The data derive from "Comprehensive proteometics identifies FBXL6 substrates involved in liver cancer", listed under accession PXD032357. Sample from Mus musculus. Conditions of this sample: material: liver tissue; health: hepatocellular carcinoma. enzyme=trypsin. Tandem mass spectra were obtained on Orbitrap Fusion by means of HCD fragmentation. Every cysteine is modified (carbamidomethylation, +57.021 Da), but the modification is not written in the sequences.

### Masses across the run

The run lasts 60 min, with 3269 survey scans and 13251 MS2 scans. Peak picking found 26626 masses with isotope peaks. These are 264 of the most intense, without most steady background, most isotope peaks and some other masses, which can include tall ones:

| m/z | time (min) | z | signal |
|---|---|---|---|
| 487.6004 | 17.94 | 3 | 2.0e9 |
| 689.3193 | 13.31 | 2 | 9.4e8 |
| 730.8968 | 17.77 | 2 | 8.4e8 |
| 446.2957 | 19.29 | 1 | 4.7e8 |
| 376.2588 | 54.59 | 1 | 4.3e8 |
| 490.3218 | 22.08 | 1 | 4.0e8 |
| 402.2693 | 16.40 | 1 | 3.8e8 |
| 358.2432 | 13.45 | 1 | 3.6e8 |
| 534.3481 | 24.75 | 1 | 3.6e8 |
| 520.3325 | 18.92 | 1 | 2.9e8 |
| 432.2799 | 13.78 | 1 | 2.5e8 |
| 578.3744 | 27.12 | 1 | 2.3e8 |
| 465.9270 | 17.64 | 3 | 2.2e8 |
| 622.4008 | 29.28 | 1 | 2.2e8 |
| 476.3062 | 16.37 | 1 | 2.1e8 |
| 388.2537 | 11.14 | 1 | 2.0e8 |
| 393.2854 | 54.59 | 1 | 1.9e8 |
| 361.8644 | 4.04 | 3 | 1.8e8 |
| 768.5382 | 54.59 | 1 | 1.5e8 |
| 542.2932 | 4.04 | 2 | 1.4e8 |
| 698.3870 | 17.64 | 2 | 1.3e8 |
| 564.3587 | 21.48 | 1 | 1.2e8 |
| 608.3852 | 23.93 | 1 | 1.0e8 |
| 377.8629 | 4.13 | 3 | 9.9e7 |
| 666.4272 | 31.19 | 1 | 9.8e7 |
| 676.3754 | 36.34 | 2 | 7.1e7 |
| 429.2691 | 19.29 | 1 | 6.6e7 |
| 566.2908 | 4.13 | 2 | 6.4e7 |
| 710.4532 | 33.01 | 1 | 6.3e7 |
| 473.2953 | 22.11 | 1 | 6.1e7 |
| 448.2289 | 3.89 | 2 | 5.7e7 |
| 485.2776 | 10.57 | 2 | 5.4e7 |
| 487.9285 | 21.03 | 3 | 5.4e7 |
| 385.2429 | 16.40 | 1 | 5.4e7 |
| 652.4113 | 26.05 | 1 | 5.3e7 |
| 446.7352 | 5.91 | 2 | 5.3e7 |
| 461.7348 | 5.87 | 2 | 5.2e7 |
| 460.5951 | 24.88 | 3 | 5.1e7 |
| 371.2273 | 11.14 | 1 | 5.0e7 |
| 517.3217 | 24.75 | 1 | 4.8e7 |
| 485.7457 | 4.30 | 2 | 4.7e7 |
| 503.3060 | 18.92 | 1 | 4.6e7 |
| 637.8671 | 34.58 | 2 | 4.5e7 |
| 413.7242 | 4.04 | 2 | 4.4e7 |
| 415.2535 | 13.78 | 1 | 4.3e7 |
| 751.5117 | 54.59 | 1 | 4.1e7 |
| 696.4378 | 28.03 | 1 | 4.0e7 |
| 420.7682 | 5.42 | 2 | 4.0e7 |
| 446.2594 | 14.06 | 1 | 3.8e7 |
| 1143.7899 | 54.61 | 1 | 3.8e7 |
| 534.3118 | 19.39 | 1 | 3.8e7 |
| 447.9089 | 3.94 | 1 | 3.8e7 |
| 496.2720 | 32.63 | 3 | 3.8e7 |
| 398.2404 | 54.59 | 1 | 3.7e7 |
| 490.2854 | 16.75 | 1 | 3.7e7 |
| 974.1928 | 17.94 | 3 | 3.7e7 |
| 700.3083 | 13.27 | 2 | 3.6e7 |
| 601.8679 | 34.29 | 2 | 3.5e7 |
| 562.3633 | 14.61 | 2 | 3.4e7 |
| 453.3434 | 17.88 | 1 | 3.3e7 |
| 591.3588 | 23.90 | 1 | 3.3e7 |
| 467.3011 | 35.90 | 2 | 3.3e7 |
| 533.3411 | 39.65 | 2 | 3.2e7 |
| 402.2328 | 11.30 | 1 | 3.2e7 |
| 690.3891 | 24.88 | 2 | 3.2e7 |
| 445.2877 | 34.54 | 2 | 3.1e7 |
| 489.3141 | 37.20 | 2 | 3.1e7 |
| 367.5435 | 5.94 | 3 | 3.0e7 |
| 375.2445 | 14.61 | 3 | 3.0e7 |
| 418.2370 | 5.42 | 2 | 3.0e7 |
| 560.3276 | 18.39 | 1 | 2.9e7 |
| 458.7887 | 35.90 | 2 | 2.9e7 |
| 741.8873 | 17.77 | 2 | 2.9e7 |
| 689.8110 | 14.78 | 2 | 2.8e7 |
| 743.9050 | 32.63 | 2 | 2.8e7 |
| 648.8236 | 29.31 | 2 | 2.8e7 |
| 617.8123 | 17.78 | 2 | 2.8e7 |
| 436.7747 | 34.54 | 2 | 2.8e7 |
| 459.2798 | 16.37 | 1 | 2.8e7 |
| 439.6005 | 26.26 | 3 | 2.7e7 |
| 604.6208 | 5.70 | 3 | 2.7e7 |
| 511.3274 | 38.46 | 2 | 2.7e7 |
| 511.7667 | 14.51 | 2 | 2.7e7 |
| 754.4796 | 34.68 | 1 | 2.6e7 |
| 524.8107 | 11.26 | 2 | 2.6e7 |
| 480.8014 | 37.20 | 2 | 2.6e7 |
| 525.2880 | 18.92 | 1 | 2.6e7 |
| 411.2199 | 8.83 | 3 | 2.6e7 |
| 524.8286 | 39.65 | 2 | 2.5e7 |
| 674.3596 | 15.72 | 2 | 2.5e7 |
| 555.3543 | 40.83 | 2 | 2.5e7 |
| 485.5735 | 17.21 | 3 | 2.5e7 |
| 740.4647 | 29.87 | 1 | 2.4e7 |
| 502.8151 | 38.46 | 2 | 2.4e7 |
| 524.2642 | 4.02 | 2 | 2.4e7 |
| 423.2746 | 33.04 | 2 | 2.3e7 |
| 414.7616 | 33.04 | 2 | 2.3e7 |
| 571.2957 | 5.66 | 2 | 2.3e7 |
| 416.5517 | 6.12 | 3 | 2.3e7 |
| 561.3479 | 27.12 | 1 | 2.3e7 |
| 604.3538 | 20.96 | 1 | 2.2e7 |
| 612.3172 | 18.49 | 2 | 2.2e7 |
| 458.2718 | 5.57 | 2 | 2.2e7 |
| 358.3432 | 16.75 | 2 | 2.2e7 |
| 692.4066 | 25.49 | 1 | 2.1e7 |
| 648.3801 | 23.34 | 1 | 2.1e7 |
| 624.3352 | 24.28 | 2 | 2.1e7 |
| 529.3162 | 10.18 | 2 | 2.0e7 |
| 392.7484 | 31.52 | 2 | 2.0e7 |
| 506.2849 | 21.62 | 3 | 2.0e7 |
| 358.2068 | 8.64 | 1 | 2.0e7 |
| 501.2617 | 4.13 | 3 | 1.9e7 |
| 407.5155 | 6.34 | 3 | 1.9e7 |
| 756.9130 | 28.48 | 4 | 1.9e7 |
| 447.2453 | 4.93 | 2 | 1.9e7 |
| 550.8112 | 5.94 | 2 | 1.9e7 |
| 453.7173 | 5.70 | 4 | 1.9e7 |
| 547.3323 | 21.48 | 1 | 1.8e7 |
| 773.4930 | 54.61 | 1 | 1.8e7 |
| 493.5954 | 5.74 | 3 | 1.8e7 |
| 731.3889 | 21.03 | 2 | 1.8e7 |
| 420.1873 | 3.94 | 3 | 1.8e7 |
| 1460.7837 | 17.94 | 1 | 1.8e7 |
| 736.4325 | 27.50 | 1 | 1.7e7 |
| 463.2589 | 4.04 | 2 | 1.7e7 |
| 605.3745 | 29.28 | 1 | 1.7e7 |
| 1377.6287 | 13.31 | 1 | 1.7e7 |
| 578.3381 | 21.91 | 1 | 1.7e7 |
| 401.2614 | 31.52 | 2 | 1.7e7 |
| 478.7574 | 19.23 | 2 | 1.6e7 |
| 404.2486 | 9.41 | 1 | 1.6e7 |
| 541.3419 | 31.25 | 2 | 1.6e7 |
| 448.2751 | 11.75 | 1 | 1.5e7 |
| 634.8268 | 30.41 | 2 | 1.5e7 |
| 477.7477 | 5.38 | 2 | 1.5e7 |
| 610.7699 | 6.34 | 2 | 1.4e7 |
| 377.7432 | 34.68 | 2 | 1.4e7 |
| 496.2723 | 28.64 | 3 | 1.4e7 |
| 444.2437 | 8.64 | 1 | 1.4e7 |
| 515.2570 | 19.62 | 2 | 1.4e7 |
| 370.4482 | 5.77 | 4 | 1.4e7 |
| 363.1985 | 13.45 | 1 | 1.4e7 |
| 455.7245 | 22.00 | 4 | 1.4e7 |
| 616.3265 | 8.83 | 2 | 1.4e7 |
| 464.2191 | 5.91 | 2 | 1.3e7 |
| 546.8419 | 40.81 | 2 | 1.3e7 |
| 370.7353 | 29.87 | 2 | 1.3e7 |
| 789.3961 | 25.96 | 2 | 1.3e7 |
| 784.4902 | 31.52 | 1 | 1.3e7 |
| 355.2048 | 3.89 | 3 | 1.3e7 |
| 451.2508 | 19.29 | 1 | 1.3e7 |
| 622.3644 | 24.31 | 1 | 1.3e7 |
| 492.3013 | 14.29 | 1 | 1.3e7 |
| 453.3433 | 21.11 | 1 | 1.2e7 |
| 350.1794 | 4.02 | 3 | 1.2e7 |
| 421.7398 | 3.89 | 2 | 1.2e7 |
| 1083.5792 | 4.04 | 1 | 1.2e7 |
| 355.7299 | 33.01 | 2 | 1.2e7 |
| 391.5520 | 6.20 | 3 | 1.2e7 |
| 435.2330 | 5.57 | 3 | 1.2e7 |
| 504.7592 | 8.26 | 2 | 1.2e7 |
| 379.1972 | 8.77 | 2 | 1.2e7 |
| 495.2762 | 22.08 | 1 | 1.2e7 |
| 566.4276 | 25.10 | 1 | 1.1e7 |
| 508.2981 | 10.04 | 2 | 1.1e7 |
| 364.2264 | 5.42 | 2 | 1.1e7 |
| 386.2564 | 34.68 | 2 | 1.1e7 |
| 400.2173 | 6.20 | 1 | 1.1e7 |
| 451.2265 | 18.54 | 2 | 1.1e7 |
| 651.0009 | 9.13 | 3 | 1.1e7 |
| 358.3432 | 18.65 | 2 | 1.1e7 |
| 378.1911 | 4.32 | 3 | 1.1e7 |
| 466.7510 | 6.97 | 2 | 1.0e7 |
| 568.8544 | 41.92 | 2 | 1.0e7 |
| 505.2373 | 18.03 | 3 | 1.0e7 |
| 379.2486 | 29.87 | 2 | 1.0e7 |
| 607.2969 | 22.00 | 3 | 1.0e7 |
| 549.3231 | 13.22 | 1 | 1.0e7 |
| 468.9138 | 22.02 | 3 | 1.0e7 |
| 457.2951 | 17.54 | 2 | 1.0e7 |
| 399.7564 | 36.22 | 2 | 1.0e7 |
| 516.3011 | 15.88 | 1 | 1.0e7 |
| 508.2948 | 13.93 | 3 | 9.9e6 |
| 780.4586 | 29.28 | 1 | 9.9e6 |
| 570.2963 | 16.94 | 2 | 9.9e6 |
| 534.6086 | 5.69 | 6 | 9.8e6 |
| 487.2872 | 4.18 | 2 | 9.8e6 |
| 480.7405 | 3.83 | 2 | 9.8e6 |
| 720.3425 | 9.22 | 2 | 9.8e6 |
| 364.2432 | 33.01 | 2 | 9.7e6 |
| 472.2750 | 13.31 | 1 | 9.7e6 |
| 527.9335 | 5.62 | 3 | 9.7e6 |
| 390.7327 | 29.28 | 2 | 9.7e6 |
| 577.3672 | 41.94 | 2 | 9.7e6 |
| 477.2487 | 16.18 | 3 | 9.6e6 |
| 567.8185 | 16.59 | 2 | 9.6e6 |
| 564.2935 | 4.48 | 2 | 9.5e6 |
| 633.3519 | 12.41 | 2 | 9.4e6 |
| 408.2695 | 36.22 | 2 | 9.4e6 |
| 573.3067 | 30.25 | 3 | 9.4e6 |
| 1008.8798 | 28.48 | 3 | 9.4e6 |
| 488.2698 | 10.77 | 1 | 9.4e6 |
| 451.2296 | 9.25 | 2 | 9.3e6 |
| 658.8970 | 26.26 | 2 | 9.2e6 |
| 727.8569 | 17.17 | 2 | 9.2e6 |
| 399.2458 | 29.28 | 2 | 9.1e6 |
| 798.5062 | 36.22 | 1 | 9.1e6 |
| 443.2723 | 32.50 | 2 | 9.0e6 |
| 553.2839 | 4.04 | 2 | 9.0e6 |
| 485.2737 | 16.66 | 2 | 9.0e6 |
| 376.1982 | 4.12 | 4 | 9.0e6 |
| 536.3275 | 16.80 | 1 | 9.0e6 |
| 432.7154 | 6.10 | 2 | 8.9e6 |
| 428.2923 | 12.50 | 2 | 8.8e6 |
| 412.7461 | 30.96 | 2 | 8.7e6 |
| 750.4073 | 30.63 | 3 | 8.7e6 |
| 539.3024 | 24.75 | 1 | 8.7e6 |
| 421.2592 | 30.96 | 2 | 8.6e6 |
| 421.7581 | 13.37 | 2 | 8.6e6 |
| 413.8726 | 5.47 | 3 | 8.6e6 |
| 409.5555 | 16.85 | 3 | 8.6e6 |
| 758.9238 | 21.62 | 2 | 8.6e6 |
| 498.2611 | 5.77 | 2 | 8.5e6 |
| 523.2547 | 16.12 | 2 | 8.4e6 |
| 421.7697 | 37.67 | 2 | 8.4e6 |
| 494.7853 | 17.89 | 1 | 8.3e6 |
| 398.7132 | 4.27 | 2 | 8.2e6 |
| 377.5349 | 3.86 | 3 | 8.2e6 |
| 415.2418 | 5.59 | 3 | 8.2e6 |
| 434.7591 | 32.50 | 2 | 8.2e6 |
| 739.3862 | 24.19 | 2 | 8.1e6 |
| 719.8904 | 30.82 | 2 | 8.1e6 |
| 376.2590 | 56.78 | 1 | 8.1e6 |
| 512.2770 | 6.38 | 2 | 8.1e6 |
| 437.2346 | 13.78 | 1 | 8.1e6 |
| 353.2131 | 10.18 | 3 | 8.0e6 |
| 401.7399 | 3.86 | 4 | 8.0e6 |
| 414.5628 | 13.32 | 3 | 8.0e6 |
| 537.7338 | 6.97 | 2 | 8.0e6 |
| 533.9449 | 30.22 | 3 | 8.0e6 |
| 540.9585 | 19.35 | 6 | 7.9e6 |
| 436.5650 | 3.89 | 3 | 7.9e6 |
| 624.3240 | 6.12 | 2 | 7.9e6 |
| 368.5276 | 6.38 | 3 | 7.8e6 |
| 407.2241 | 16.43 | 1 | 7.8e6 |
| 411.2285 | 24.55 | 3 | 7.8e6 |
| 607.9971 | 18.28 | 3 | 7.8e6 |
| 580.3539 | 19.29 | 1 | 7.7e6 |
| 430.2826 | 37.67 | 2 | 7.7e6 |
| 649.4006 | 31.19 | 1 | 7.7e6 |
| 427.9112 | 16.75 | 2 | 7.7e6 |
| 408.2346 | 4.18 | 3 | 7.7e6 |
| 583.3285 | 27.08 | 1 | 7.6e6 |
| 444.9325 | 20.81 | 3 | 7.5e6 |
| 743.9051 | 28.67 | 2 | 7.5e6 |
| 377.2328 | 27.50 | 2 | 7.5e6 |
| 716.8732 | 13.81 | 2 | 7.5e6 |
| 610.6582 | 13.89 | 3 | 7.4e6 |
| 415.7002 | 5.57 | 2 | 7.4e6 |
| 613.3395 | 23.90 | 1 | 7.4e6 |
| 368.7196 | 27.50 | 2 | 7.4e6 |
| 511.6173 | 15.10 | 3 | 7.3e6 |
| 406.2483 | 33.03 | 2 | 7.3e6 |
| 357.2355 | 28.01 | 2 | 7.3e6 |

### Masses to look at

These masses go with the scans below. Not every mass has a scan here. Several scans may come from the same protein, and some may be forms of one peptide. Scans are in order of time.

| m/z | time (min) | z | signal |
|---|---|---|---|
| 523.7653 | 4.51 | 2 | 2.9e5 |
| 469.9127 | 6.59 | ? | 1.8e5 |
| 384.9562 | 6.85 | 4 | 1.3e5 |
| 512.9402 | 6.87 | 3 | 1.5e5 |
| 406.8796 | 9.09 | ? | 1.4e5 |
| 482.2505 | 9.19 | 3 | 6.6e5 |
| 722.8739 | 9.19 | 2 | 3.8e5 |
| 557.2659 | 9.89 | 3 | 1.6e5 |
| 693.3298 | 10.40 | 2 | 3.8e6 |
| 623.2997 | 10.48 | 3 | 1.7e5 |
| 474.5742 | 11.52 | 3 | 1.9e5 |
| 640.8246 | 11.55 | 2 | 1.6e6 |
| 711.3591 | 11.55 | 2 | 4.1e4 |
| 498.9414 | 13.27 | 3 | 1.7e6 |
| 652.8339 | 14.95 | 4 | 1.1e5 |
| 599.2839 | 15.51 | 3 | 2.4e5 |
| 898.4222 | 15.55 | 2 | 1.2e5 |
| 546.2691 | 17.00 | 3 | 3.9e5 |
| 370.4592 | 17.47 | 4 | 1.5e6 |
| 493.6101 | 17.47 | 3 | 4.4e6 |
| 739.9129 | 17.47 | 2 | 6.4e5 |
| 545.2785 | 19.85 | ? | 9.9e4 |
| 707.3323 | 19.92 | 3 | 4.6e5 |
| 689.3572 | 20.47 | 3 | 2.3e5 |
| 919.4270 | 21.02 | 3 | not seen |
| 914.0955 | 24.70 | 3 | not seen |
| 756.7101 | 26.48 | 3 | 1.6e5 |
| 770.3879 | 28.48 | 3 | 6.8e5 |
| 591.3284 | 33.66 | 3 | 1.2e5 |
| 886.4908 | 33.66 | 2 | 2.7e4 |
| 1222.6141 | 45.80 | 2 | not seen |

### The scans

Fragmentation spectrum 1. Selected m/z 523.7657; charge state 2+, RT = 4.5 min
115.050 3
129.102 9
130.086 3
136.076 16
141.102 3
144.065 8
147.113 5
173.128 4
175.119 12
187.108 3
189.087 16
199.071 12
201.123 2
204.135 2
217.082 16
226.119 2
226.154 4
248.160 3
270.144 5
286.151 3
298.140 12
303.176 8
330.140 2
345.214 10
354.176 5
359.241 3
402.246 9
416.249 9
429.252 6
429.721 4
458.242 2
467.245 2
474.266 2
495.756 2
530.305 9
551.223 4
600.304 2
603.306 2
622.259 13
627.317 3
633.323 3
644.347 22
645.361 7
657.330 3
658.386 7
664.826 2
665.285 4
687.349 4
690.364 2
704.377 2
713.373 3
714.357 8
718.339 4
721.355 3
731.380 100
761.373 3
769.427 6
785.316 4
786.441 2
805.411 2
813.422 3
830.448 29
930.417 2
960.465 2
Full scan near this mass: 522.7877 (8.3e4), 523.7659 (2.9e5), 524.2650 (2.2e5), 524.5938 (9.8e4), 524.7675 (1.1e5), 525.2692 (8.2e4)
ID: DTVSNQVQR (confident)
Source protein: Regucalcin (Rgn, Q64374)
Ion assignments: 173.128 [int. TV-CO] | 175.119 [y1] | 187.108 [int. VS] | 189.087 [a2] | 199.071 [b2-H2O] | 201.123 [int. TV] | 217.082 [b2] | 286.151 [y2-NH3] | 298.140 [b3-H2O] | 303.176 [y2] | 330.140 [int. SNQ] | 402.246 [y3] | 530.305 [y4] | 627.317 [y5-NH3] | 644.347 [y5] | 713.373 [y6-H2O] | 714.357 [y6-NH3] | 731.380 [y6] | 813.422 [y7-NH3] | 830.448 [y7]

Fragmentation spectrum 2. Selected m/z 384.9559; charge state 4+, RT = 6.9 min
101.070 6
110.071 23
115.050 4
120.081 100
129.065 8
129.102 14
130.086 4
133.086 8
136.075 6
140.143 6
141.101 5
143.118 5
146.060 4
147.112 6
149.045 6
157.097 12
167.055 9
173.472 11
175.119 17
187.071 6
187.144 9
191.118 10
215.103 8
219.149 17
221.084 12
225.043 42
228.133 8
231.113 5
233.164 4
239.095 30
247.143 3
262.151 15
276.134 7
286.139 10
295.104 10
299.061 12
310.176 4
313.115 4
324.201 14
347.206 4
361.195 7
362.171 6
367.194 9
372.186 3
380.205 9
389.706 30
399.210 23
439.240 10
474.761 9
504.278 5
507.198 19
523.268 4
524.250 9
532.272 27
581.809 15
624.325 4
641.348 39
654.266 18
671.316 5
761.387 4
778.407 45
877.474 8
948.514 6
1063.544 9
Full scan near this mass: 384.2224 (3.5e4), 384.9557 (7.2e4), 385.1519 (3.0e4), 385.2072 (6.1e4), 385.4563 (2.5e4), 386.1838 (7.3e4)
ID: VGAFVDAVHK[GG]HSR (confident)
Source protein: Uroporphyrinogen decarboxylase (Urod, P70697)
Ion assignments: 101.070 [int. GA-CO] | 110.071 [immonium H] | 120.081 [immonium F] | 129.065 [int. GA] | 129.102 [a2] | 157.097 [b2] | 175.119 [y1] | 187.071 [int. DA] | 215.103 [int. VD] | 219.149 [int. FV-CO] | 228.133 [b3] | 247.143 [int. FV] | 262.151 [y2] | 276.134 [int. GAF] | 286.139 [int. VDA] | 362.171 [int. FVD] | 380.205 [b10³⁺] | 389.706 [y5²⁺] | 399.210 [y3] | 439.240 [y6²⁺] | 474.761 [y7²⁺] | 523.268 [y8-H2O²⁺] | 532.272 [y8²⁺] | 581.809 [y9²⁺] | 624.325 [y4-NH3] | 641.348 [y4] | 761.387 [y5-NH3] | 778.407 [y5] | 877.474 [y6] | 948.514 [y7] | 1063.544 [y8]

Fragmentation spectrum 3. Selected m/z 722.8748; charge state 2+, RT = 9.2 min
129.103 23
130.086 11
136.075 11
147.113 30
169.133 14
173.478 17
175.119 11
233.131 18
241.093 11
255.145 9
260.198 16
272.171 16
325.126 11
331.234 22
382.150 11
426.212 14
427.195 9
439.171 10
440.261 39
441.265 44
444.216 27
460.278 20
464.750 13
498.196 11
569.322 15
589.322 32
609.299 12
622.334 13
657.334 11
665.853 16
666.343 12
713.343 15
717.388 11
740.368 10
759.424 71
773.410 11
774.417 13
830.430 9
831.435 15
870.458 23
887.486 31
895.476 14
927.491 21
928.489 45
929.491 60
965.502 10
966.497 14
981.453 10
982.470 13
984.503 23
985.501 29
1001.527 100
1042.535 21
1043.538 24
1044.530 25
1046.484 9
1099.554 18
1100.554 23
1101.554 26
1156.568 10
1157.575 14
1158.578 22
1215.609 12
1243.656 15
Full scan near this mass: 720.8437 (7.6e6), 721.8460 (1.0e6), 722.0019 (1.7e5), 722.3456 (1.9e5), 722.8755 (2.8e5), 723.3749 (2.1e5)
ID: NSK[GG]NQGIEEALK (confident)
Source protein: Vinculin (Vcl, Q64727)
Ion assignments: 129.103 [y1-H2O] | 130.086 [y1-NH3] | 147.113 [y1] | 260.198 [y2] | 331.234 [y3] | 426.212 [b3-H2O] | 427.195 [b3-NH3] | 444.216 [b3] | 460.278 [y4] | 589.322 [y5] | 622.334 [y10²⁺] | 657.334 [y11-NH3²⁺] | 665.853 [y11²⁺] | 759.424 [y7] | 870.458 [y8-NH3] | 887.486 [y8] | 984.503 [y9-NH3] | 1001.527 [y9] | 1243.656 [y10]

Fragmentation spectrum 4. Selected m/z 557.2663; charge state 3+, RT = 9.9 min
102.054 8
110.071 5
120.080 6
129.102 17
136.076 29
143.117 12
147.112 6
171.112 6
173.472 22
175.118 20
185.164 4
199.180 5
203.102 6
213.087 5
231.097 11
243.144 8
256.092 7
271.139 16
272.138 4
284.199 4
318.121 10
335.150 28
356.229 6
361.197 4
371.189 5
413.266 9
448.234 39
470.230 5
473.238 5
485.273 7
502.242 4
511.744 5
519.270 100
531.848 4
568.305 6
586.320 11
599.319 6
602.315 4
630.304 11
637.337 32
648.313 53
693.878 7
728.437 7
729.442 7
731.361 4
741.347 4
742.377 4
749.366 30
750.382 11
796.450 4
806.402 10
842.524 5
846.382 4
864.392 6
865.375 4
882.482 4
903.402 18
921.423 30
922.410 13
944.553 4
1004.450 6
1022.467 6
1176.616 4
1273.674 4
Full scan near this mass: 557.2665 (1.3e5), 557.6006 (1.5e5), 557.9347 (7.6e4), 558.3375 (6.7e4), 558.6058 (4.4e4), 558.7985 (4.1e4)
ID: IK[GG]ETYGDTEAICR (confident)
Source protein: Plasma membrane calcium-transporting ATPase 2 (Atp2b2, Q9R0K7)
Ion assignments: 102.054 [immonium E] | 136.076 [immonium Y] | 175.118 [y1] | 203.102 [int. ET-CO] | 213.087 [int. ET-H2O] | 231.097 [int. ET] | 318.121 [y2-NH3] | 335.150 [y2] | 356.229 [b2] | 448.234 [y3] | 473.238 [int. K[GG]ET] | 485.273 [b3] | 502.242 [y4-NH3] | 511.744 [b8²⁺] | 519.270 [y4] | 568.305 [b4-H2O] | 586.320 [b4] | 630.304 [y5-H2O] | 648.313 [y5] | 749.366 [y6] | 806.402 [b6] | 846.382 [y7-H2O] | 864.392 [y7] | 903.402 [y8-H2O] | 921.423 [b7] | 1022.467 [b8]

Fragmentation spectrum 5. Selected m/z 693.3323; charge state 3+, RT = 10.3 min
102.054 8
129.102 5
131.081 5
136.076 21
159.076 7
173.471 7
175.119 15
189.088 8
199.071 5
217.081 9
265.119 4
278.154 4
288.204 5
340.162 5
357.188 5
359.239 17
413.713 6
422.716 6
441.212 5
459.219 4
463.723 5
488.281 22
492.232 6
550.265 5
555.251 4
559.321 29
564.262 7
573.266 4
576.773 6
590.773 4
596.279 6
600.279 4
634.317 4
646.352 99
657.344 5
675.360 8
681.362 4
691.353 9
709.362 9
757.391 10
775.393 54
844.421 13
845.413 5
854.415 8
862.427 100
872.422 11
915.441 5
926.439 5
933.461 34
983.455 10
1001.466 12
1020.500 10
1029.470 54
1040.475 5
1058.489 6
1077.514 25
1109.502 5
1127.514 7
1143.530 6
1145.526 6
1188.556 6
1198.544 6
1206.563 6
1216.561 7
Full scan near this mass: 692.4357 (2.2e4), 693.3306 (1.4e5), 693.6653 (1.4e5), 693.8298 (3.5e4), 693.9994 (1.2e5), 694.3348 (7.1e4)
ID: ESK[GG]HLYEGSASESAEALR (confident)
Source protein: Apolipoprotein L 9b (Apol9b, Q8C7I4)
Ion assignments: 102.054 [a1] | 131.081 [int. SA-CO] | 136.076 [immonium Y] | 159.076 [int. SA] | 175.119 [y1] | 189.088 [a2] | 199.071 [b2-H2O] | 217.081 [b2] | 288.204 [y2] | 359.239 [y3] | 422.716 [y8-H2O²⁺] | 441.212 [b3-H2O] | 459.219 [b3] | 488.281 [y4] | 492.232 [b7-H2O²⁺] | 559.321 [y5] | 564.262 [b9-H2O²⁺] | 573.266 [b9²⁺] | 596.279 [b4] | 646.352 [y6] | 681.362 [a5] | 691.353 [b5-H2O] | 709.362 [b5] | 757.391 [y7-H2O] | 775.393 [y7] | 844.421 [y8-H2O] | 854.415 [b6-H2O] | 862.427 [y8] | 872.422 [b6] | 915.441 [y9-H2O] | 933.461 [y9] | 983.455 [b7-H2O] | 1001.466 [b7] | 1020.500 [y10] | 1040.475 [b8-H2O] | 1058.489 [b8] | 1077.514 [y11] | 1127.514 [b9-H2O] | 1145.526 [b9] | 1188.556 [y12-H2O] | 1198.544 [b10-H2O] | 1206.563 [y12] | 1216.561 [b10]

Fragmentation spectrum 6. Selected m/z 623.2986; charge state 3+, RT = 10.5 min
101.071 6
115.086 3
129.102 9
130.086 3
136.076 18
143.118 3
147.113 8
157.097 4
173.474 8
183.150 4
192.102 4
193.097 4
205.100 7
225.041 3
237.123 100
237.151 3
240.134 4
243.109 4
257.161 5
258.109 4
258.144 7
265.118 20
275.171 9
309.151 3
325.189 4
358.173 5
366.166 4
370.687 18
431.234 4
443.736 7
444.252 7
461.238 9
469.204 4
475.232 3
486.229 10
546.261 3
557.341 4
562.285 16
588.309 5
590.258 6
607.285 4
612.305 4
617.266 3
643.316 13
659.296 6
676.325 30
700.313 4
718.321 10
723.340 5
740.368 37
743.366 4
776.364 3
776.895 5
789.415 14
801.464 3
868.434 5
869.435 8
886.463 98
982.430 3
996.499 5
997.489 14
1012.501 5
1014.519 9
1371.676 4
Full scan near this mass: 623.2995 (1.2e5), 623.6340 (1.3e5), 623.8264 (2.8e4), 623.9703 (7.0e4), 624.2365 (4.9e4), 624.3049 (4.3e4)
ID: TYTMDK[GG]QPLNTGEQK (confident)
Source protein: Ubiquitin carboxyl-terminal hydrolase 34 (Usp34, Q6ZQ93)
Ion assignments: 101.071 [immonium Q] | 129.102 [y1-H2O] | 130.086 [y1-NH3] | 136.076 [immonium Y] | 147.113 [y1] | 237.123 [a2] | 257.161 [y2-H2O] | 258.109 [int. EQ] | 258.144 [y2-NH3] | 265.118 [b2] | 275.171 [y2] | 325.189 [int. PLN] | 358.173 [int. DK[GG]] | 366.166 [b3] | 443.736 [y8²⁺] | 461.238 [y4] | 486.229 [int. DK[GG]Q] | 562.285 [y5] | 590.258 [int. TMDK[GG]] | 659.296 [y6-NH3] | 676.325 [y6] | 789.415 [y7] | 869.435 [y8-NH3] | 886.463 [y8] | 982.430 [b7] | 996.499 [y9-H2O] | 997.489 [y9-NH3] | 1014.519 [y9] | 1371.676 [y11]

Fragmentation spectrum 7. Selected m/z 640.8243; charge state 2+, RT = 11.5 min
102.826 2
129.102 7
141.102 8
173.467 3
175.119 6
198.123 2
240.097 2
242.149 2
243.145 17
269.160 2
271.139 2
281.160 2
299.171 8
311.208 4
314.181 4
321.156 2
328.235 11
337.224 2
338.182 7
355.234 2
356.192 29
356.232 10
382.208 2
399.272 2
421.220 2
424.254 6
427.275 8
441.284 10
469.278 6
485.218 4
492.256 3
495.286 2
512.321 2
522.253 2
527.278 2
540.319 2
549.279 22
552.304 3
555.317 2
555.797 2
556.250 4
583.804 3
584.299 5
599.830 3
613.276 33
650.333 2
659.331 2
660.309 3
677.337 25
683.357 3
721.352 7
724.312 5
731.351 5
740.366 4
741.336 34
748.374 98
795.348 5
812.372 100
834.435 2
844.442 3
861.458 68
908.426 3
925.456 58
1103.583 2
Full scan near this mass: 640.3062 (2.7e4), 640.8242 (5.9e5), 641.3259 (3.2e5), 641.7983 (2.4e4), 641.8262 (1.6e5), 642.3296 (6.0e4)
ID: [Acetyl]-AK[GG]IAQGAM[Oxidation]YR (confident)
Source protein: Annexin A6 (Anxa6, P14824)
Ion assignments: 175.119 [y1] | 321.156 [y2-NH3] | 328.235 [int. K[GG]I-CO] | 338.182 [y2] | 356.192 [b2] | 356.232 [int. K[GG]I] | 421.220 [y3-CH4SO] | 441.284 [a3] | 469.278 [b3] | 485.218 [y3] | 492.256 [y4-CH4SO] | 512.321 [a4] | 540.319 [b4] | 549.279 [y5-CH4SO] | 552.304 [y9-CH4SO²⁺] | 556.250 [y4] | 584.299 [y9²⁺] | 613.276 [y5] | 677.337 [y6-CH4SO] | 724.312 [y6-NH3] | 741.336 [y6] | 748.374 [y7-CH4SO] | 795.348 [y7-NH3] | 812.372 [y7] | 861.458 [y8-CH4SO] | 908.426 [y8-NH3] | 925.456 [y8]

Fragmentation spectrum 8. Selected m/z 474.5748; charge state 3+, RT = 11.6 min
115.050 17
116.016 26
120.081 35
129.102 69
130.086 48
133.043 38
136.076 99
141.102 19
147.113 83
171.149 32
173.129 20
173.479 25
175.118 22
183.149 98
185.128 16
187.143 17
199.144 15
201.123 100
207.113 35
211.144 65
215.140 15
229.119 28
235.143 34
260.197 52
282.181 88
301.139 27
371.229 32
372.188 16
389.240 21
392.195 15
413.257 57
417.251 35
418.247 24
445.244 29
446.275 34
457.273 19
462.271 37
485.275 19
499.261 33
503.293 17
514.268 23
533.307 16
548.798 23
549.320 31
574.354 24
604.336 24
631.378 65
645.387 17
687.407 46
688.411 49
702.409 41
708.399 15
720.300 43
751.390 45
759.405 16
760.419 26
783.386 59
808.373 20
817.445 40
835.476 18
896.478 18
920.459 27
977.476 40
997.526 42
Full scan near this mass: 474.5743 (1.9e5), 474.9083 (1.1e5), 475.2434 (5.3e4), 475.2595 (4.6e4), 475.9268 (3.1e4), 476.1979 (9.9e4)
ID: PLAYCDAK[GG]EIK (confident)
Source protein: Annexin A6 (Anxa6, P14824)
Ion assignments: 129.102 [y1-H2O] | 130.086 [y1-NH3] | 133.043 [immonium C(cam)] | 136.076 [immonium Y] | 147.113 [y1] | 183.149 [a2] | 211.144 [b2] | 260.197 [y2] | 282.181 [b3] | 371.229 [y3-H2O] | 389.240 [y3] | 417.251 [a4] | 445.244 [b4] | 485.275 [int. K[GG]EI] | 631.378 [y4] | 702.409 [y5] | 720.300 [b6] | 817.445 [y6] | 977.476 [y7]

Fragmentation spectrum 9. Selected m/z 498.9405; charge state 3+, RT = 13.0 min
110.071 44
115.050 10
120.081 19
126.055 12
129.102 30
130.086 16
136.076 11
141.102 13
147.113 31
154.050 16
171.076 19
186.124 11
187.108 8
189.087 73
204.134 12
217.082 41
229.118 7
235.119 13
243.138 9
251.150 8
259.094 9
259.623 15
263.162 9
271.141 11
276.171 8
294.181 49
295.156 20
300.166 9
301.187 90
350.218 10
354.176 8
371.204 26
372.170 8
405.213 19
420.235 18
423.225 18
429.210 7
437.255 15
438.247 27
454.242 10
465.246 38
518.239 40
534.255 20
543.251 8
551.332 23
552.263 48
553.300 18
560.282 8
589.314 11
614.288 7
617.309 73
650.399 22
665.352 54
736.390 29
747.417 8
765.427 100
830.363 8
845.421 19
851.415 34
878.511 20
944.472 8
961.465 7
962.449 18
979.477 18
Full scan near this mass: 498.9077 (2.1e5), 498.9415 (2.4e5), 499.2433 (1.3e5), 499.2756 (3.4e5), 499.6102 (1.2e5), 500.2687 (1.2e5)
ID: K[GG]QM[Oxidation]VIDVLHPGK (confident)
Source protein: Small ribosomal subunit protein eS24 (Rps24, P62849)
Ion assignments: 110.071 [immonium H] | 129.102 [y1-H2O] | 130.086 [y1-NH3] | 147.113 [y1] | 186.124 [y2-H2O] | 187.108 [y2-NH3] | 204.134 [y2] | 229.118 [int. ID] | 235.119 [int. HP] | 251.150 [int. LH] | 259.623 [b3²⁺] | 276.171 [y5²⁺] | 301.187 [y3] | 350.218 [int. VLH] | 354.176 [b2-NH3] | 371.204 [b2] | 420.235 [y4-H2O] | 438.247 [y4] | 454.242 [b3-CH4SO] | 465.246 [int. DVLH] | 518.239 [b3] | 551.332 [y5] | 589.314 [a4] | 617.309 [b4] | 650.399 [y6] | 747.417 [y7-H2O] | 765.427 [y7] | 845.421 [b6] | 878.511 [y8]

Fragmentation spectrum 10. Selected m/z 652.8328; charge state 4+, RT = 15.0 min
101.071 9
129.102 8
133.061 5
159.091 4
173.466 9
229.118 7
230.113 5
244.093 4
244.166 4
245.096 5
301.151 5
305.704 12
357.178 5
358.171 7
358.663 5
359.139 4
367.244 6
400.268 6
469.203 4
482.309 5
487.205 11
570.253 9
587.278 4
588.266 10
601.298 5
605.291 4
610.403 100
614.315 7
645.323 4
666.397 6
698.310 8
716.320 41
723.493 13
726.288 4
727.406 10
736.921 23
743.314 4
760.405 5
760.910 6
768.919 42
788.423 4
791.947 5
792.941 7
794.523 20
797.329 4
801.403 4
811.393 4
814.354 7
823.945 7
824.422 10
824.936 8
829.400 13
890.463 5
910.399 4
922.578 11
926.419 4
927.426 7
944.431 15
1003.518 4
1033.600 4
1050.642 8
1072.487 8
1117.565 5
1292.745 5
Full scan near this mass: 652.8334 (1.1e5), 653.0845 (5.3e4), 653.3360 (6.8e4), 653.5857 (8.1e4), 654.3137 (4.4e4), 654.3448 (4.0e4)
ID: K[GG]DETQLDQPM[Oxidation]NQQQALPIRPK (confident)
Source protein: Multidrug and toxin extrusion protein 1 (Slc47a1, Q8K0H1)
Ion assignments: 101.071 [immonium Q] | 129.102 [y1-H2O] | 229.118 [int. LD] | 230.113 [int. TQ] | 244.093 [int. DQ] | 244.166 [y2] | 245.096 [int. PM[Oxidation]] | 305.704 [y5²⁺] | 357.178 [int. QLD] | 358.171 [b2] | 358.663 [b5²⁺] | 359.139 [int. PM[Oxidation]N] | 367.244 [int. PIR] | 400.268 [y3] | 469.203 [b3-H2O] | 570.253 [b4-H2O] | 588.266 [b4] | 610.403 [y5] | 698.310 [b5-H2O] | 716.320 [b5] | 723.493 [y6] | 736.921 [y13-CH4SO²⁺] | 743.314 [int. PM[Oxidation]NQQQ] | 760.405 [y13-NH3²⁺] | 760.910 [y13-NH3²⁺ M+1] | 768.919 [y13²⁺] | 794.523 [y7] | 811.393 [b6-H2O] | 824.422 [y14-NH3²⁺] | 829.400 [b6] | 890.463 [y15²⁺] | 922.578 [y8] | 926.419 [b7-H2O] | 944.431 [b7] | 1033.600 [y9-NH3] | 1050.642 [y9] | 1072.487 [b8] | 1117.565 [y19-NH3²⁺] | 1292.745 [y11]

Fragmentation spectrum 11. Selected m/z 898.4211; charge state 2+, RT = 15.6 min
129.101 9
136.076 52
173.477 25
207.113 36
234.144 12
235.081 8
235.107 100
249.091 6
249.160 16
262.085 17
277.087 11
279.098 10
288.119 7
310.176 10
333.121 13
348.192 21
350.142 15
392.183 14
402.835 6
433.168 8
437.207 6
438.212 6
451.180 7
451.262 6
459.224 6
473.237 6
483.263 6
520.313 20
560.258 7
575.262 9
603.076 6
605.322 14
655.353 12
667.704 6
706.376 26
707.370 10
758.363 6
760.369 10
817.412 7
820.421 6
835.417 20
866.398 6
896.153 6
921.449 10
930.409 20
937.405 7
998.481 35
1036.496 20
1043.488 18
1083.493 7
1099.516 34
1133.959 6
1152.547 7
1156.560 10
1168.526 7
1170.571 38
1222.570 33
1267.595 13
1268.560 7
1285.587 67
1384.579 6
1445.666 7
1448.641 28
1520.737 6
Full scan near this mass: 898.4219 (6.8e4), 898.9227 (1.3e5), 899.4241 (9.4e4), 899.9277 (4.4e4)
ID: YALYDATYETK[GG]ESK (confident)
Source protein: Cofilin-1 (Cfl1, P18760) (or a close relative)
Ion assignments: 129.101 [y1-H2O] | 136.076 [immonium Y] | 207.113 [a2] | 234.144 [y2] | 235.107 [b2] | 279.098 [int. YD] | 288.119 [int. DAT] | 348.192 [b3] | 392.183 [int. LYD] | 451.180 [int. YDAT] | 473.237 [int. ETK[GG]] | 605.322 [y4] | 706.376 [y5] | 817.412 [y6-H2O] | 835.417 [y6] | 998.481 [y7] | 1099.516 [y8] | 1152.547 [y9-H2O] | 1170.571 [y9] | 1267.595 [y10-H2O] | 1268.560 [y10-NH3] | 1285.587 [y10] | 1448.641 [y11]

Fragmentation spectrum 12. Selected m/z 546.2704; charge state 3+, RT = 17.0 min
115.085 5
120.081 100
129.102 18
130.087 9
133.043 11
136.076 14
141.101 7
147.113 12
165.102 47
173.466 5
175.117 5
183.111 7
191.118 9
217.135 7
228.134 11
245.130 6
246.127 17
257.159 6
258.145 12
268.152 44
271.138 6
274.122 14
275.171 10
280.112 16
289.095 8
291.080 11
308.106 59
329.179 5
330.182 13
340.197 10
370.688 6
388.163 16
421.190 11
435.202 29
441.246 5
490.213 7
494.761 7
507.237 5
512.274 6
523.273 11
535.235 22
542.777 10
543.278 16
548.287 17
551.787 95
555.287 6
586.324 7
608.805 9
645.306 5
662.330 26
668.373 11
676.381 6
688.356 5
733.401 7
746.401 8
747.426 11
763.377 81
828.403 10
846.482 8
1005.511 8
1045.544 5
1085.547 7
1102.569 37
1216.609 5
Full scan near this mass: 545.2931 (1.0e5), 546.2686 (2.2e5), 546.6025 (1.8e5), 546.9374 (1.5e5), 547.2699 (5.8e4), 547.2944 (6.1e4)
ID: FCLNPK[GG]TNLCQK (confident)
Source protein: Alcohol dehydrogenase class-3 (Adh5, P28474)
Ion assignments: 120.081 [immonium F] | 129.102 [y1-H2O] | 130.087 [y1-NH3] | 133.043 [immonium C(cam)] | 147.113 [y1] | 228.134 [int. LN] | 246.127 [int. CL-CO] | 257.159 [y2-H2O] | 258.145 [y2-NH3] | 274.122 [int. CL] | 275.171 [y2] | 280.112 [a2] | 289.095 [int. CQ] | 308.106 [b2] | 329.179 [int. TNL] | 340.197 [int. PK[GG]] | 388.163 [int. CLN] | 421.190 [b3] | 435.202 [y3] | 441.246 [int. PK[GG]T] | 507.237 [a4] | 535.235 [b4] | 542.777 [y8-H2O²⁺] | 543.278 [y8-NH3²⁺] | 548.287 [y4] | 551.787 [y8²⁺] | 555.287 [int. NPK[GG]T] | 608.805 [y9²⁺] | 645.306 [y5-NH3] | 662.330 [y5] | 668.373 [int. PK[GG]TNL] | 763.377 [y6] | 828.403 [int. PK[GG]TNLC] | 1005.511 [y7] | 1085.547 [y8-NH3] | 1102.569 [y8] | 1216.609 [y9]

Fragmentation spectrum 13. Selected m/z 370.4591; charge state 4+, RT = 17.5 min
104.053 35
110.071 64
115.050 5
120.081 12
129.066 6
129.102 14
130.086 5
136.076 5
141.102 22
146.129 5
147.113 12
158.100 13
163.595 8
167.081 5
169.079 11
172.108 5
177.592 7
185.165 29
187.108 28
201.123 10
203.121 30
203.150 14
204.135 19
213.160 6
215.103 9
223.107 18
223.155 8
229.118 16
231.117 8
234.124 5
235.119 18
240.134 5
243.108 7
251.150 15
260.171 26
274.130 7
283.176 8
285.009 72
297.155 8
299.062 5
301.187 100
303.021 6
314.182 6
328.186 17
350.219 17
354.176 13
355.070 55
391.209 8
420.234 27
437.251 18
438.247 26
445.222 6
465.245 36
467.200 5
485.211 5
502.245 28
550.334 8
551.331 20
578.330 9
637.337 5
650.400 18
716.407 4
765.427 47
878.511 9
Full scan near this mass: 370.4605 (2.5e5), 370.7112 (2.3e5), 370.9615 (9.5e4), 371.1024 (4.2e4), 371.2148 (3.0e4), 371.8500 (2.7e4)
Compared with scan 9, this peptide measures about 15.99 Da lighter. Shared peaks include scan 9's y1, y2, y3, y4, y5, y6, y7 and y8. Moved by the same mass: scan 9's b3 to 502.245.
ID: K[GG]QMVIDVLHPGK (confident)
Source protein: Small ribosomal subunit protein eS24 (Rps24, P62849)
Ion assignments: 104.053 [immonium M] | 110.071 [immonium H] | 129.102 [y1-H2O] | 130.086 [y1-NH3] | 147.113 [y1] | 177.592 [b2-NH3²⁺] | 185.165 [int. VI-CO] | 187.108 [y2-NH3] | 201.123 [int. ID-CO] | 203.121 [int. MV-CO] | 204.135 [y2] | 213.160 [int. VI] | 215.103 [int. DV] | 223.155 [int. LH-CO] | 229.118 [int. ID] | 231.117 [int. MV] | 235.119 [int. HP] | 251.150 [int. LH] | 283.176 [y3-H2O] | 301.187 [y3] | 328.186 [int. VID] | 350.219 [int. VLH] | 354.176 [b2-NH3] | 420.234 [y4-H2O] | 438.247 [y4] | 465.245 [int. DVLH] | 502.245 [b3] | 551.331 [y5] | 650.400 [y6] | 765.427 [y7] | 878.511 [y8]

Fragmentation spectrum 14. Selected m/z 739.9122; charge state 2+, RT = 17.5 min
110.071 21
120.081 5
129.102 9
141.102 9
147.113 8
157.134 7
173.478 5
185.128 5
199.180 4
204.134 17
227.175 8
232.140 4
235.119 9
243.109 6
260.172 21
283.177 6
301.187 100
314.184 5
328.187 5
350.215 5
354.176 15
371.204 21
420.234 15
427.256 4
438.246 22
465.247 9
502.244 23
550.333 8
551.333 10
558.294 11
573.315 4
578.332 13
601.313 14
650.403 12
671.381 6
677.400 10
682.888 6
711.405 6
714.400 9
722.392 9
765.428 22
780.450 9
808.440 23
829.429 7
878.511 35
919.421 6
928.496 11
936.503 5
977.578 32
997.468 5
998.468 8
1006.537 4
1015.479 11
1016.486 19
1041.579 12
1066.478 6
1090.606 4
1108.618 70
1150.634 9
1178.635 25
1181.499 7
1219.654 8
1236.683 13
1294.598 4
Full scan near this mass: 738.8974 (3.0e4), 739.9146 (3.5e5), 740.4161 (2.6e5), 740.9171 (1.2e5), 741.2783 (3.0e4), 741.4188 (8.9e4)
The same neutral mass as scan 13, at another charge and at about the same time. Recurring here: that scan's y1, y2, y3, y4, y5, y6, y7 and y8.
ID: K[GG]QMVIDVLHPGK (confident)
Source protein: Small ribosomal subunit protein eS24 (Rps24, P62849)
Ion assignments: 110.071 [immonium H] | 129.102 [y1-H2O] | 147.113 [y1] | 204.134 [y2] | 235.119 [int. HP] | 283.177 [y3-H2O] | 301.187 [y3] | 328.187 [int. VID] | 354.176 [b2-NH3] | 371.204 [b2] | 420.234 [y4-H2O] | 427.256 [int. VIDV] | 438.246 [y4] | 465.247 [int. DVLH] | 502.244 [b3] | 551.333 [y5] | 573.315 [a4] | 601.313 [b4] | 650.403 [y6] | 714.400 [b5] | 765.428 [y7] | 829.429 [b6] | 878.511 [y8] | 928.496 [b7] | 977.578 [y9] | 1041.579 [b8] | 1090.606 [y10-H2O] | 1108.618 [y10] | 1150.634 [a9] | 1178.635 [b9] | 1219.654 [y11-NH3] | 1236.683 [y11]

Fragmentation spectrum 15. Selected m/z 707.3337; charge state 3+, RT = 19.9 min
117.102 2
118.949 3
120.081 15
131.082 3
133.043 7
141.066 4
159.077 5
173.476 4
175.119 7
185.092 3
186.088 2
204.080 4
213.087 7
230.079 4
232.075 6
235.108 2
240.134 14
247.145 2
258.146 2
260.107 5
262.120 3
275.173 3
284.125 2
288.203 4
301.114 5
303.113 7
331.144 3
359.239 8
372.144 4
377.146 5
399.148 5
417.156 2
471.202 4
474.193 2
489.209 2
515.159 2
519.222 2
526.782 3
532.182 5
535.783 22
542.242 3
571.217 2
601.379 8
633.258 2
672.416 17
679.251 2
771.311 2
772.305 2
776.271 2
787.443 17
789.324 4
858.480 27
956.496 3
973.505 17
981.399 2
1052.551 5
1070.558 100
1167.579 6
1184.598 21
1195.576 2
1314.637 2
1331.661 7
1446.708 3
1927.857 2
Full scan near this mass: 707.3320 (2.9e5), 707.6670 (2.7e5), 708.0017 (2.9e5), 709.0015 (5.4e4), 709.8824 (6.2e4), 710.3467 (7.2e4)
ID: GTVCAANDFNPDADAK[GG]ALR (confident)
Source protein: Annexin A6 (Anxa6, P14824)
Ion assignments: 120.081 [immonium F] | 131.082 [a2] | 133.043 [immonium C(cam)] | 141.066 [b2-H2O] | 159.077 [b2] | 175.119 [y1] | 185.092 [int. PD-CO] | 186.088 [int. AN] | 204.080 [int. CA-CO] | 213.087 [int. PD] | 230.079 [int. ND] | 232.075 [int. CA] | 240.134 [b3-H2O] | 258.146 [b3] | 260.107 [int. VC] | 262.120 [int. FN] | 284.125 [int. PDA] | 288.203 [y2] | 301.114 [int. AND] | 303.113 [int. CAA] | 331.144 [int. VCA] | 359.239 [y3] | 377.146 [int. NDF] | 417.156 [int. CAAN] | 471.202 [b5-H2O] | 489.209 [b5] | 526.782 [y9-H2O²⁺] | 535.783 [y9²⁺] | 542.242 [b6-H2O] | 601.379 [y4] | 672.416 [y5] | 771.311 [b8-H2O] | 787.443 [y6] | 789.324 [b8] | 858.480 [y7] | 973.505 [y8] | 1052.551 [y9-H2O] | 1070.558 [y9] | 1167.579 [y10-NH3] | 1184.598 [y10] | 1314.637 [y11-NH3] | 1331.661 [y11] | 1446.708 [y12] | 1927.857 [b18-H2O]

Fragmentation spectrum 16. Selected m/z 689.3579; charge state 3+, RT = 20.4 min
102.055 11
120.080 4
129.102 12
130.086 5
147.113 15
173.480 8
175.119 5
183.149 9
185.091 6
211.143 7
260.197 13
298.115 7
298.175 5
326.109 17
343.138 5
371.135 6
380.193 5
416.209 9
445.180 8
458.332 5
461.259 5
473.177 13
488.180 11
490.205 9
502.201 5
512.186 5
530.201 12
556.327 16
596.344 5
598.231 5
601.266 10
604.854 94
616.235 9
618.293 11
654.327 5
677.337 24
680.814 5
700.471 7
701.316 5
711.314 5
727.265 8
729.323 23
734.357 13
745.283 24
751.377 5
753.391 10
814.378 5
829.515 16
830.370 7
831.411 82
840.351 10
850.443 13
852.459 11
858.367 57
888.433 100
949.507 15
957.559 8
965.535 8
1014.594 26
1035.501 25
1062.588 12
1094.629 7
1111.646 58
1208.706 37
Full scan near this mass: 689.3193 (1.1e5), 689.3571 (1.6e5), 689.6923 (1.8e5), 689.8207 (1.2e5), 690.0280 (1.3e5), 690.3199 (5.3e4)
ID: LPSMGDQEPPGQEK[GG]VVLK (confident)
Source protein: Cystine/glutamate transporter (Slc7a11, Q9WTR6)
Ion assignments: 102.055 [immonium E] | 129.102 [y1-H2O] | 130.086 [y1-NH3] | 147.113 [y1] | 183.149 [a2] | 185.091 [int. PS] | 211.143 [b2] | 260.197 [y2] | 298.175 [b3] | 380.193 [int. PPGQ] | 458.332 [y4] | 488.180 [int. PSMGD] | 556.327 [y9²⁺] | 596.344 [y10-NH3²⁺] | 601.266 [b6] | 604.854 [y10²⁺] | 616.235 [int. PSMGDQ] | 700.471 [y5] | 711.314 [b7-H2O] | 729.323 [b7] | 751.377 [int. PPGQEK[GG]] | 753.391 [int. PGQEK[GG]V] | 829.515 [y6] | 830.370 [a8] | 840.351 [b8-H2O] | 858.367 [b8] | 1014.594 [y8] | 1094.629 [y9-NH3] | 1111.646 [y9] | 1208.706 [y10]
Another precursor seems to contribute: GGGGNFGPGPGSNFR (2+, m/z 689.32): 175.119 [y1] | 343.138 [b5] | 490.205 [b6] | 677.337 [y6] | 734.357 [y7] | 831.411 [y8] | 888.433 [y9] | 1035.501 [y10]

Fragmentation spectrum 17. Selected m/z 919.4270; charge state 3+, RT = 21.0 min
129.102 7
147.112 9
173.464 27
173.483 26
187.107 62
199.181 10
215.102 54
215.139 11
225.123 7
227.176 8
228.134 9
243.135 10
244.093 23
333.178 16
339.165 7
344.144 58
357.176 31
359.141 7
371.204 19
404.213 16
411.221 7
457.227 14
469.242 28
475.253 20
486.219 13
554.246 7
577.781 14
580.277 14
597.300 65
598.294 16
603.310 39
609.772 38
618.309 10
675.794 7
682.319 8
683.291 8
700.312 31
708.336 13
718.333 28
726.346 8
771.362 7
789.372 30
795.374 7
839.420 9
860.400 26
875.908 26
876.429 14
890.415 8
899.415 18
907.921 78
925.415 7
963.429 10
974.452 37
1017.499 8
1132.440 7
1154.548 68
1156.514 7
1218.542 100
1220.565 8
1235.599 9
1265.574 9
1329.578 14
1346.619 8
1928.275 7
ID: DVELNELEPEK[GG]QPM[Oxidation]NAADGAAAGEK (confident)
Source protein: Amino acid transporter heavy chain SLC3A2 (Slc3a2, P10852)
Ion assignments: 129.102 [y1-H2O] | 147.112 [y1] | 187.107 [a2] | 215.102 [b2] | 215.139 [int. EL-CO] | 225.123 [int. EL-H2O] | 228.134 [int. LN] | 243.135 [int. EL] | 244.093 [int. NE] | 333.178 [y3] | 339.165 [int. ELN-H2O] | 344.144 [b3] | 357.176 [int. ELN] | 359.141 [int. PM[Oxidation]N] | 371.204 [int. K[GG]Q] | 404.213 [y4] | 457.227 [b4] | 469.242 [int. PEK[GG]] | 475.253 [y5] | 486.219 [int. ELNE] | 554.246 [b5-NH3] | 597.300 [int. PEK[GG]Q] | 603.310 [y7] | 609.772 [y13²⁺] | 683.291 [b6-NH3] | 700.312 [b6] | 718.333 [y8] | 771.362 [y9-H2O] | 789.372 [y9] | 795.374 [b7-H2O] | 860.400 [y10] | 899.415 [y17-NH3²⁺] | 907.921 [y17²⁺] | 925.415 [b8-NH3] | 963.429 [y18-H2O²⁺] | 974.452 [y11] | 1154.548 [y13-CH4SO] | 1218.542 [y13] | 1329.578 [y14-NH3] | 1346.619 [y14]

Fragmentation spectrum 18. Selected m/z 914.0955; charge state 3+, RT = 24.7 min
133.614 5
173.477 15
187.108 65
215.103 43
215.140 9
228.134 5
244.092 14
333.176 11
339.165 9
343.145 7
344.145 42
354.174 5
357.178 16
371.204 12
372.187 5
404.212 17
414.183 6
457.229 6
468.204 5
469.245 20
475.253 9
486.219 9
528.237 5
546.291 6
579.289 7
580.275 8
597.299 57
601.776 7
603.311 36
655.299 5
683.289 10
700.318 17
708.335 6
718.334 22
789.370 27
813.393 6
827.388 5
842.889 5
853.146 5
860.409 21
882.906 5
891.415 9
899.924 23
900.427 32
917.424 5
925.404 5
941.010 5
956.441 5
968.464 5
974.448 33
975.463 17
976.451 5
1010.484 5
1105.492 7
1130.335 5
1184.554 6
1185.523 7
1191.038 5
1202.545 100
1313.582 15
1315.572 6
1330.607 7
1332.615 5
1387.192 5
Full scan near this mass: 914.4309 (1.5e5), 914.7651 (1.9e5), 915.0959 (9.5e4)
Compared with scan 17, this peptide measures about 15.99 Da lighter. Recurring here: that scan's y3, y4, y5, y7, y8, y9, y10 and y11. Shifted by that mass, divided by the ion's charge: scan 17's y13 to 1202.545, y13²⁺ to 601.776, y14 to 1330.607, y17²⁺ to 899.924.
ID: DVELNELEPEK[GG]QPMNAADGAAAGEK (confident)
Source protein: Amino acid transporter heavy chain SLC3A2 (Slc3a2, P10852)
Ion assignments: 187.108 [a2] | 215.103 [b2] | 228.134 [int. LN] | 244.092 [int. NE] | 333.176 [y3] | 339.165 [int. ELN-H2O] | 343.145 [int. PMN] | 344.145 [b3] | 354.174 [int. EK[GG]-H2O] | 357.178 [int. ELN] | 371.204 [int. K[GG]Q] | 372.187 [int. EK[GG]] | 404.212 [y4] | 414.183 [int. PMNA] | 457.229 [b4] | 475.253 [y5] | 486.219 [int. ELNE] | 546.291 [y6] | 597.299 [int. PEK[GG]Q] | 601.776 [y13²⁺] | 603.311 [y7] | 683.289 [b6-NH3] | 700.318 [b6] | 718.334 [y8] | 789.370 [y9] | 813.393 [b7] | 842.889 [y16-NH3²⁺] | 860.409 [y10] | 891.415 [y17-NH3²⁺] | 899.924 [y17²⁺] | 900.427 [y17²⁺ M+1] | 925.404 [b8-NH3] | 956.441 [y11-H2O] | 974.448 [y11] | 976.451 [b16²⁺] | 1105.492 [y12] | 1185.523 [y13-NH3] | 1202.545 [y13] | 1313.582 [y14-NH3] | 1330.607 [y14]

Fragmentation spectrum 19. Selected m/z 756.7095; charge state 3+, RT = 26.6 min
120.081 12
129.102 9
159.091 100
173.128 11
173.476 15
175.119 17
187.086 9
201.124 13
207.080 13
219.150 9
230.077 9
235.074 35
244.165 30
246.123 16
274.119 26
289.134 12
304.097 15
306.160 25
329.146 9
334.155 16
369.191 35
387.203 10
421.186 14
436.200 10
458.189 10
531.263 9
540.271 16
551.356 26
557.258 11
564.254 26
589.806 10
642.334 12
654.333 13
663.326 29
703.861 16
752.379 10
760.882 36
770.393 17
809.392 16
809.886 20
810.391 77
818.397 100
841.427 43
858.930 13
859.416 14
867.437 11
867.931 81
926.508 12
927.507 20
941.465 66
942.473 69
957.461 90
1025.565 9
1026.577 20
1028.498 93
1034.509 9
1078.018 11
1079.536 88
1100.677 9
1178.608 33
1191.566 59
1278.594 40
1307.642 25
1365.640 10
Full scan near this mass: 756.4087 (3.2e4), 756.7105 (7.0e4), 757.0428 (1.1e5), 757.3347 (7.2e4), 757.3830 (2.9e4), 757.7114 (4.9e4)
ID: unknown
Some peaks fit a peptide that may have been co-isolated: M[Oxidation]SSYAFFVQTCR (2+, m/z 756.83): 175.119 [y1] | 235.074 [b2] | 436.200 [y3] | 564.254 [y4] | 663.326 [y5] | 810.391 [y6] | 957.461 [y7] | 1028.498 [y8] | 1191.566 [y9] | 1278.594 [y10]

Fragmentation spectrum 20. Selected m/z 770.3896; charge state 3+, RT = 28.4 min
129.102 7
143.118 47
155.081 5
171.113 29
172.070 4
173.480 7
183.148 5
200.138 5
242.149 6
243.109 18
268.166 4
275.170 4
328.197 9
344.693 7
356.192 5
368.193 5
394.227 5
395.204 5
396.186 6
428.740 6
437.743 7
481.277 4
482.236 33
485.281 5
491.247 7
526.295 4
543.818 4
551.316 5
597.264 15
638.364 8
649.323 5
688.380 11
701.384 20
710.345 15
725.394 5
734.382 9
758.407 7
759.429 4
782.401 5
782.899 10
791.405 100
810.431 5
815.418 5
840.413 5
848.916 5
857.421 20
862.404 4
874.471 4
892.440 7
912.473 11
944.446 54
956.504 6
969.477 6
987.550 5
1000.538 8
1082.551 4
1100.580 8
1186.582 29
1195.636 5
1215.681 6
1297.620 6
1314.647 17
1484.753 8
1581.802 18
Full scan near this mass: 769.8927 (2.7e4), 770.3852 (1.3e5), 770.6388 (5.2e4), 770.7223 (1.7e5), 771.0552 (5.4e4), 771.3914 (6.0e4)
ID: AVAGNISDPGLQK[GG]SFLDSGYR (confident)
Source protein: Vinculin (Vcl, Q64727)
Ion assignments: 143.118 [a2] | 155.081 [int. PG] | 171.113 [b2] | 172.070 [int. GN] | 242.149 [b3] | 243.109 [int. AGN] | 268.166 [int. PGL] | 356.192 [int. AGNI] | 395.204 [y3] | 396.186 [b5-NH3] | 482.236 [y4] | 526.295 [b6] | 597.264 [y5] | 638.364 [int. PGLQK[GG]] | 649.323 [y10-NH3²⁺] | 710.345 [y6] | 725.394 [int. PGLQK[GG]S] | 782.401 [y13-H2O²⁺] | 782.899 [y13-NH3²⁺] | 791.405 [y13²⁺] | 840.413 [y14-NH3²⁺] | 848.916 [y14²⁺] | 857.421 [y7] | 892.440 [y15²⁺] | 944.446 [y8] | 1186.582 [y9] | 1297.620 [y10-NH3] | 1314.647 [y10] | 1484.753 [y12] | 1581.802 [y13]

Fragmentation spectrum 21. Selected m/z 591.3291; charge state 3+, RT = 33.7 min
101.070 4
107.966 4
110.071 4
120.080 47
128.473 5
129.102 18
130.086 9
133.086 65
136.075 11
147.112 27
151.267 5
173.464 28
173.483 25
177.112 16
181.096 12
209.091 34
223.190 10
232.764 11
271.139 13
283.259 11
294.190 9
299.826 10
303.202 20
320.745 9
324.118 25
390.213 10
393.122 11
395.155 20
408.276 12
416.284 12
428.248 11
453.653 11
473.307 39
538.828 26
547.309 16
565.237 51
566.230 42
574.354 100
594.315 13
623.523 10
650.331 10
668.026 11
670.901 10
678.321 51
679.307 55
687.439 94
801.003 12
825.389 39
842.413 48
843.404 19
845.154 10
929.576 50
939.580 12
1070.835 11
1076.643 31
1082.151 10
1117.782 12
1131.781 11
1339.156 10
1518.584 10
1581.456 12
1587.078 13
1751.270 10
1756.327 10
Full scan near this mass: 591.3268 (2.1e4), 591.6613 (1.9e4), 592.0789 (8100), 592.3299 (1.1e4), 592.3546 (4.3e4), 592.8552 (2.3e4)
ID: QPDAGNIFK[GG]ITGLGVK (confident)
Source protein: Regucalcin (Rgn, Q64374)
Ion assignments: 101.070 [a1] | 120.080 [immonium F] | 129.102 [y1-H2O] | 130.086 [y1-NH3] | 147.112 [y1] | 209.091 [b2-NH3] | 303.202 [y3] | 324.118 [b3-NH3] | 390.213 [int. FK[GG]] | 395.155 [b4-NH3] | 416.284 [y4] | 473.307 [y5] | 538.828 [y9²⁺] | 565.237 [b6-H2O] | 574.354 [y6] | 650.331 [b11²⁺] | 678.321 [b7-H2O] | 679.307 [b7-NH3] | 687.439 [y7] | 825.389 [b8-H2O] | 843.404 [b8] | 929.576 [y8] | 1076.643 [y9]

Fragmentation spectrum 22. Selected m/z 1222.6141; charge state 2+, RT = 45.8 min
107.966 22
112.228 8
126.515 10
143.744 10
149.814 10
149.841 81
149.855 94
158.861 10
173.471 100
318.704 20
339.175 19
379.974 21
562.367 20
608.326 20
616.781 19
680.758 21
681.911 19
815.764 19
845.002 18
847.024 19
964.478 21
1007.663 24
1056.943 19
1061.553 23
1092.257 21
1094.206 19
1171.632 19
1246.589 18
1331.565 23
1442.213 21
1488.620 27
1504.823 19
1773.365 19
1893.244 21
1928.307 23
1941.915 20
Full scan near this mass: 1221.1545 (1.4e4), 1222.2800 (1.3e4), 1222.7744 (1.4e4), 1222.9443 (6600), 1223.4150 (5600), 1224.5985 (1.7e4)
ID: unidentified

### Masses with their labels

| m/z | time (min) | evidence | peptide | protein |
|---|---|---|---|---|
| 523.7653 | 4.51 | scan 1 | DTVSNQVQR | Rgn |
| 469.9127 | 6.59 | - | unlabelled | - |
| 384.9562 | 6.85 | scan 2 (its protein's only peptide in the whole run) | VGAFVDAVHK[GG]HSR | Urod (rests on one peptide) |
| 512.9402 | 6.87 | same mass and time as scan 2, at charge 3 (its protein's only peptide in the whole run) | VGAFVDAVHK[GG]HSR | Urod (rests on one peptide) |
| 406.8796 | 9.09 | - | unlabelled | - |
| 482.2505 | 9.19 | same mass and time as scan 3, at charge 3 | NSK[GG]NQGIEEALK | Vcl |
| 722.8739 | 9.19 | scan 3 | NSK[GG]NQGIEEALK | Vcl |
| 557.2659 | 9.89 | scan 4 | IK[GG]ETYGDTEAICR | Atp2b2 |
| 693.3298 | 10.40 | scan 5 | ESK[GG]HLYEGSASESAEALR | Apol9b |
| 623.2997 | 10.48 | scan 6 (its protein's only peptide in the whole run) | TYTMDK[GG]QPLNTGEQK | Usp34 (rests on one peptide) |
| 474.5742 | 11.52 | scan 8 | PLAYCDAK[GG]EIK | Anxa6 |
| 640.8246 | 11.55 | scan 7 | [Acetyl]-AK[GG]IAQGAM[Oxidation]YR | Anxa6 |
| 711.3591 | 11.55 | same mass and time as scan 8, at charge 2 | PLAYCDAK[GG]EIK | Anxa6 |
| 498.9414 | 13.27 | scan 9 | K[GG]QM[Oxidation]VIDVLHPGK | Rps24 |
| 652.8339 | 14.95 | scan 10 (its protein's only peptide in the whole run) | K[GG]DETQLDQPM[Oxidation]NQQQALPIRPK | Slc47a1 (rests on one peptide) |
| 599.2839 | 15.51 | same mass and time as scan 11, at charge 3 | YALYDATYETK[GG]ESK | Cfl1 (or a close relative) |
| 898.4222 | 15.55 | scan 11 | YALYDATYETK[GG]ESK | Cfl1 (or a close relative) |
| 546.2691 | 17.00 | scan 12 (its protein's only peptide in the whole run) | FCLNPK[GG]TNLCQK | Adh5 (rests on one peptide) |
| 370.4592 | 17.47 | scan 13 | K[GG]QMVIDVLHPGK | Rps24 |
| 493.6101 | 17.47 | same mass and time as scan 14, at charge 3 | K[GG]QMVIDVLHPGK | Rps24 |
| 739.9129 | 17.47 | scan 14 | K[GG]QMVIDVLHPGK | Rps24 |
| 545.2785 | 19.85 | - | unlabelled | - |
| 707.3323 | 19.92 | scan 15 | GTVCAANDFNPDADAK[GG]ALR | Anxa6 |
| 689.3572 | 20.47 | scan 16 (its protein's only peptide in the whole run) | LPSMGDQEPPGQEK[GG]VVLK | Slc7a11 (rests on one peptide) |
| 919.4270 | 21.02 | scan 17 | DVELNELEPEK[GG]QPM[Oxidation]NAADGAAAGEK | Slc3a2 |
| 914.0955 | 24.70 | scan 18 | DVELNELEPEK[GG]QPMNAADGAAAGEK | Slc3a2 |
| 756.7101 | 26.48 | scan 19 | unlabelled | - |
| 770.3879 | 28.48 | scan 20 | AVAGNISDPGLQK[GG]SFLDSGYR | Vcl |
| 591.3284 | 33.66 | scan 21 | QPDAGNIFK[GG]ITGLGVK | Rgn |
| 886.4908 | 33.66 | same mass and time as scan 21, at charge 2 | QPDAGNIFK[GG]ITGLGVK | Rgn |
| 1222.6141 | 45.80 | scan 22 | unlabelled | - |

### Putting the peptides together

- Scans 1 and 21: 2 peptides of Regucalcin (Rgn, Q64374). These scans cover residues 43-51 and 275-290 of its 299 residues.
- Scans 3 and 20: 2 peptides of Vinculin (Vcl, Q64727). These scans cover residues 217-228 and 803-823 of its 1066 residues.
- Scans 7, 8 and 15: 3 peptides of Annexin A6 (Anxa6, P14824). These scans cover residues 2-11, 92-102 and 355-373 of its 673 residues.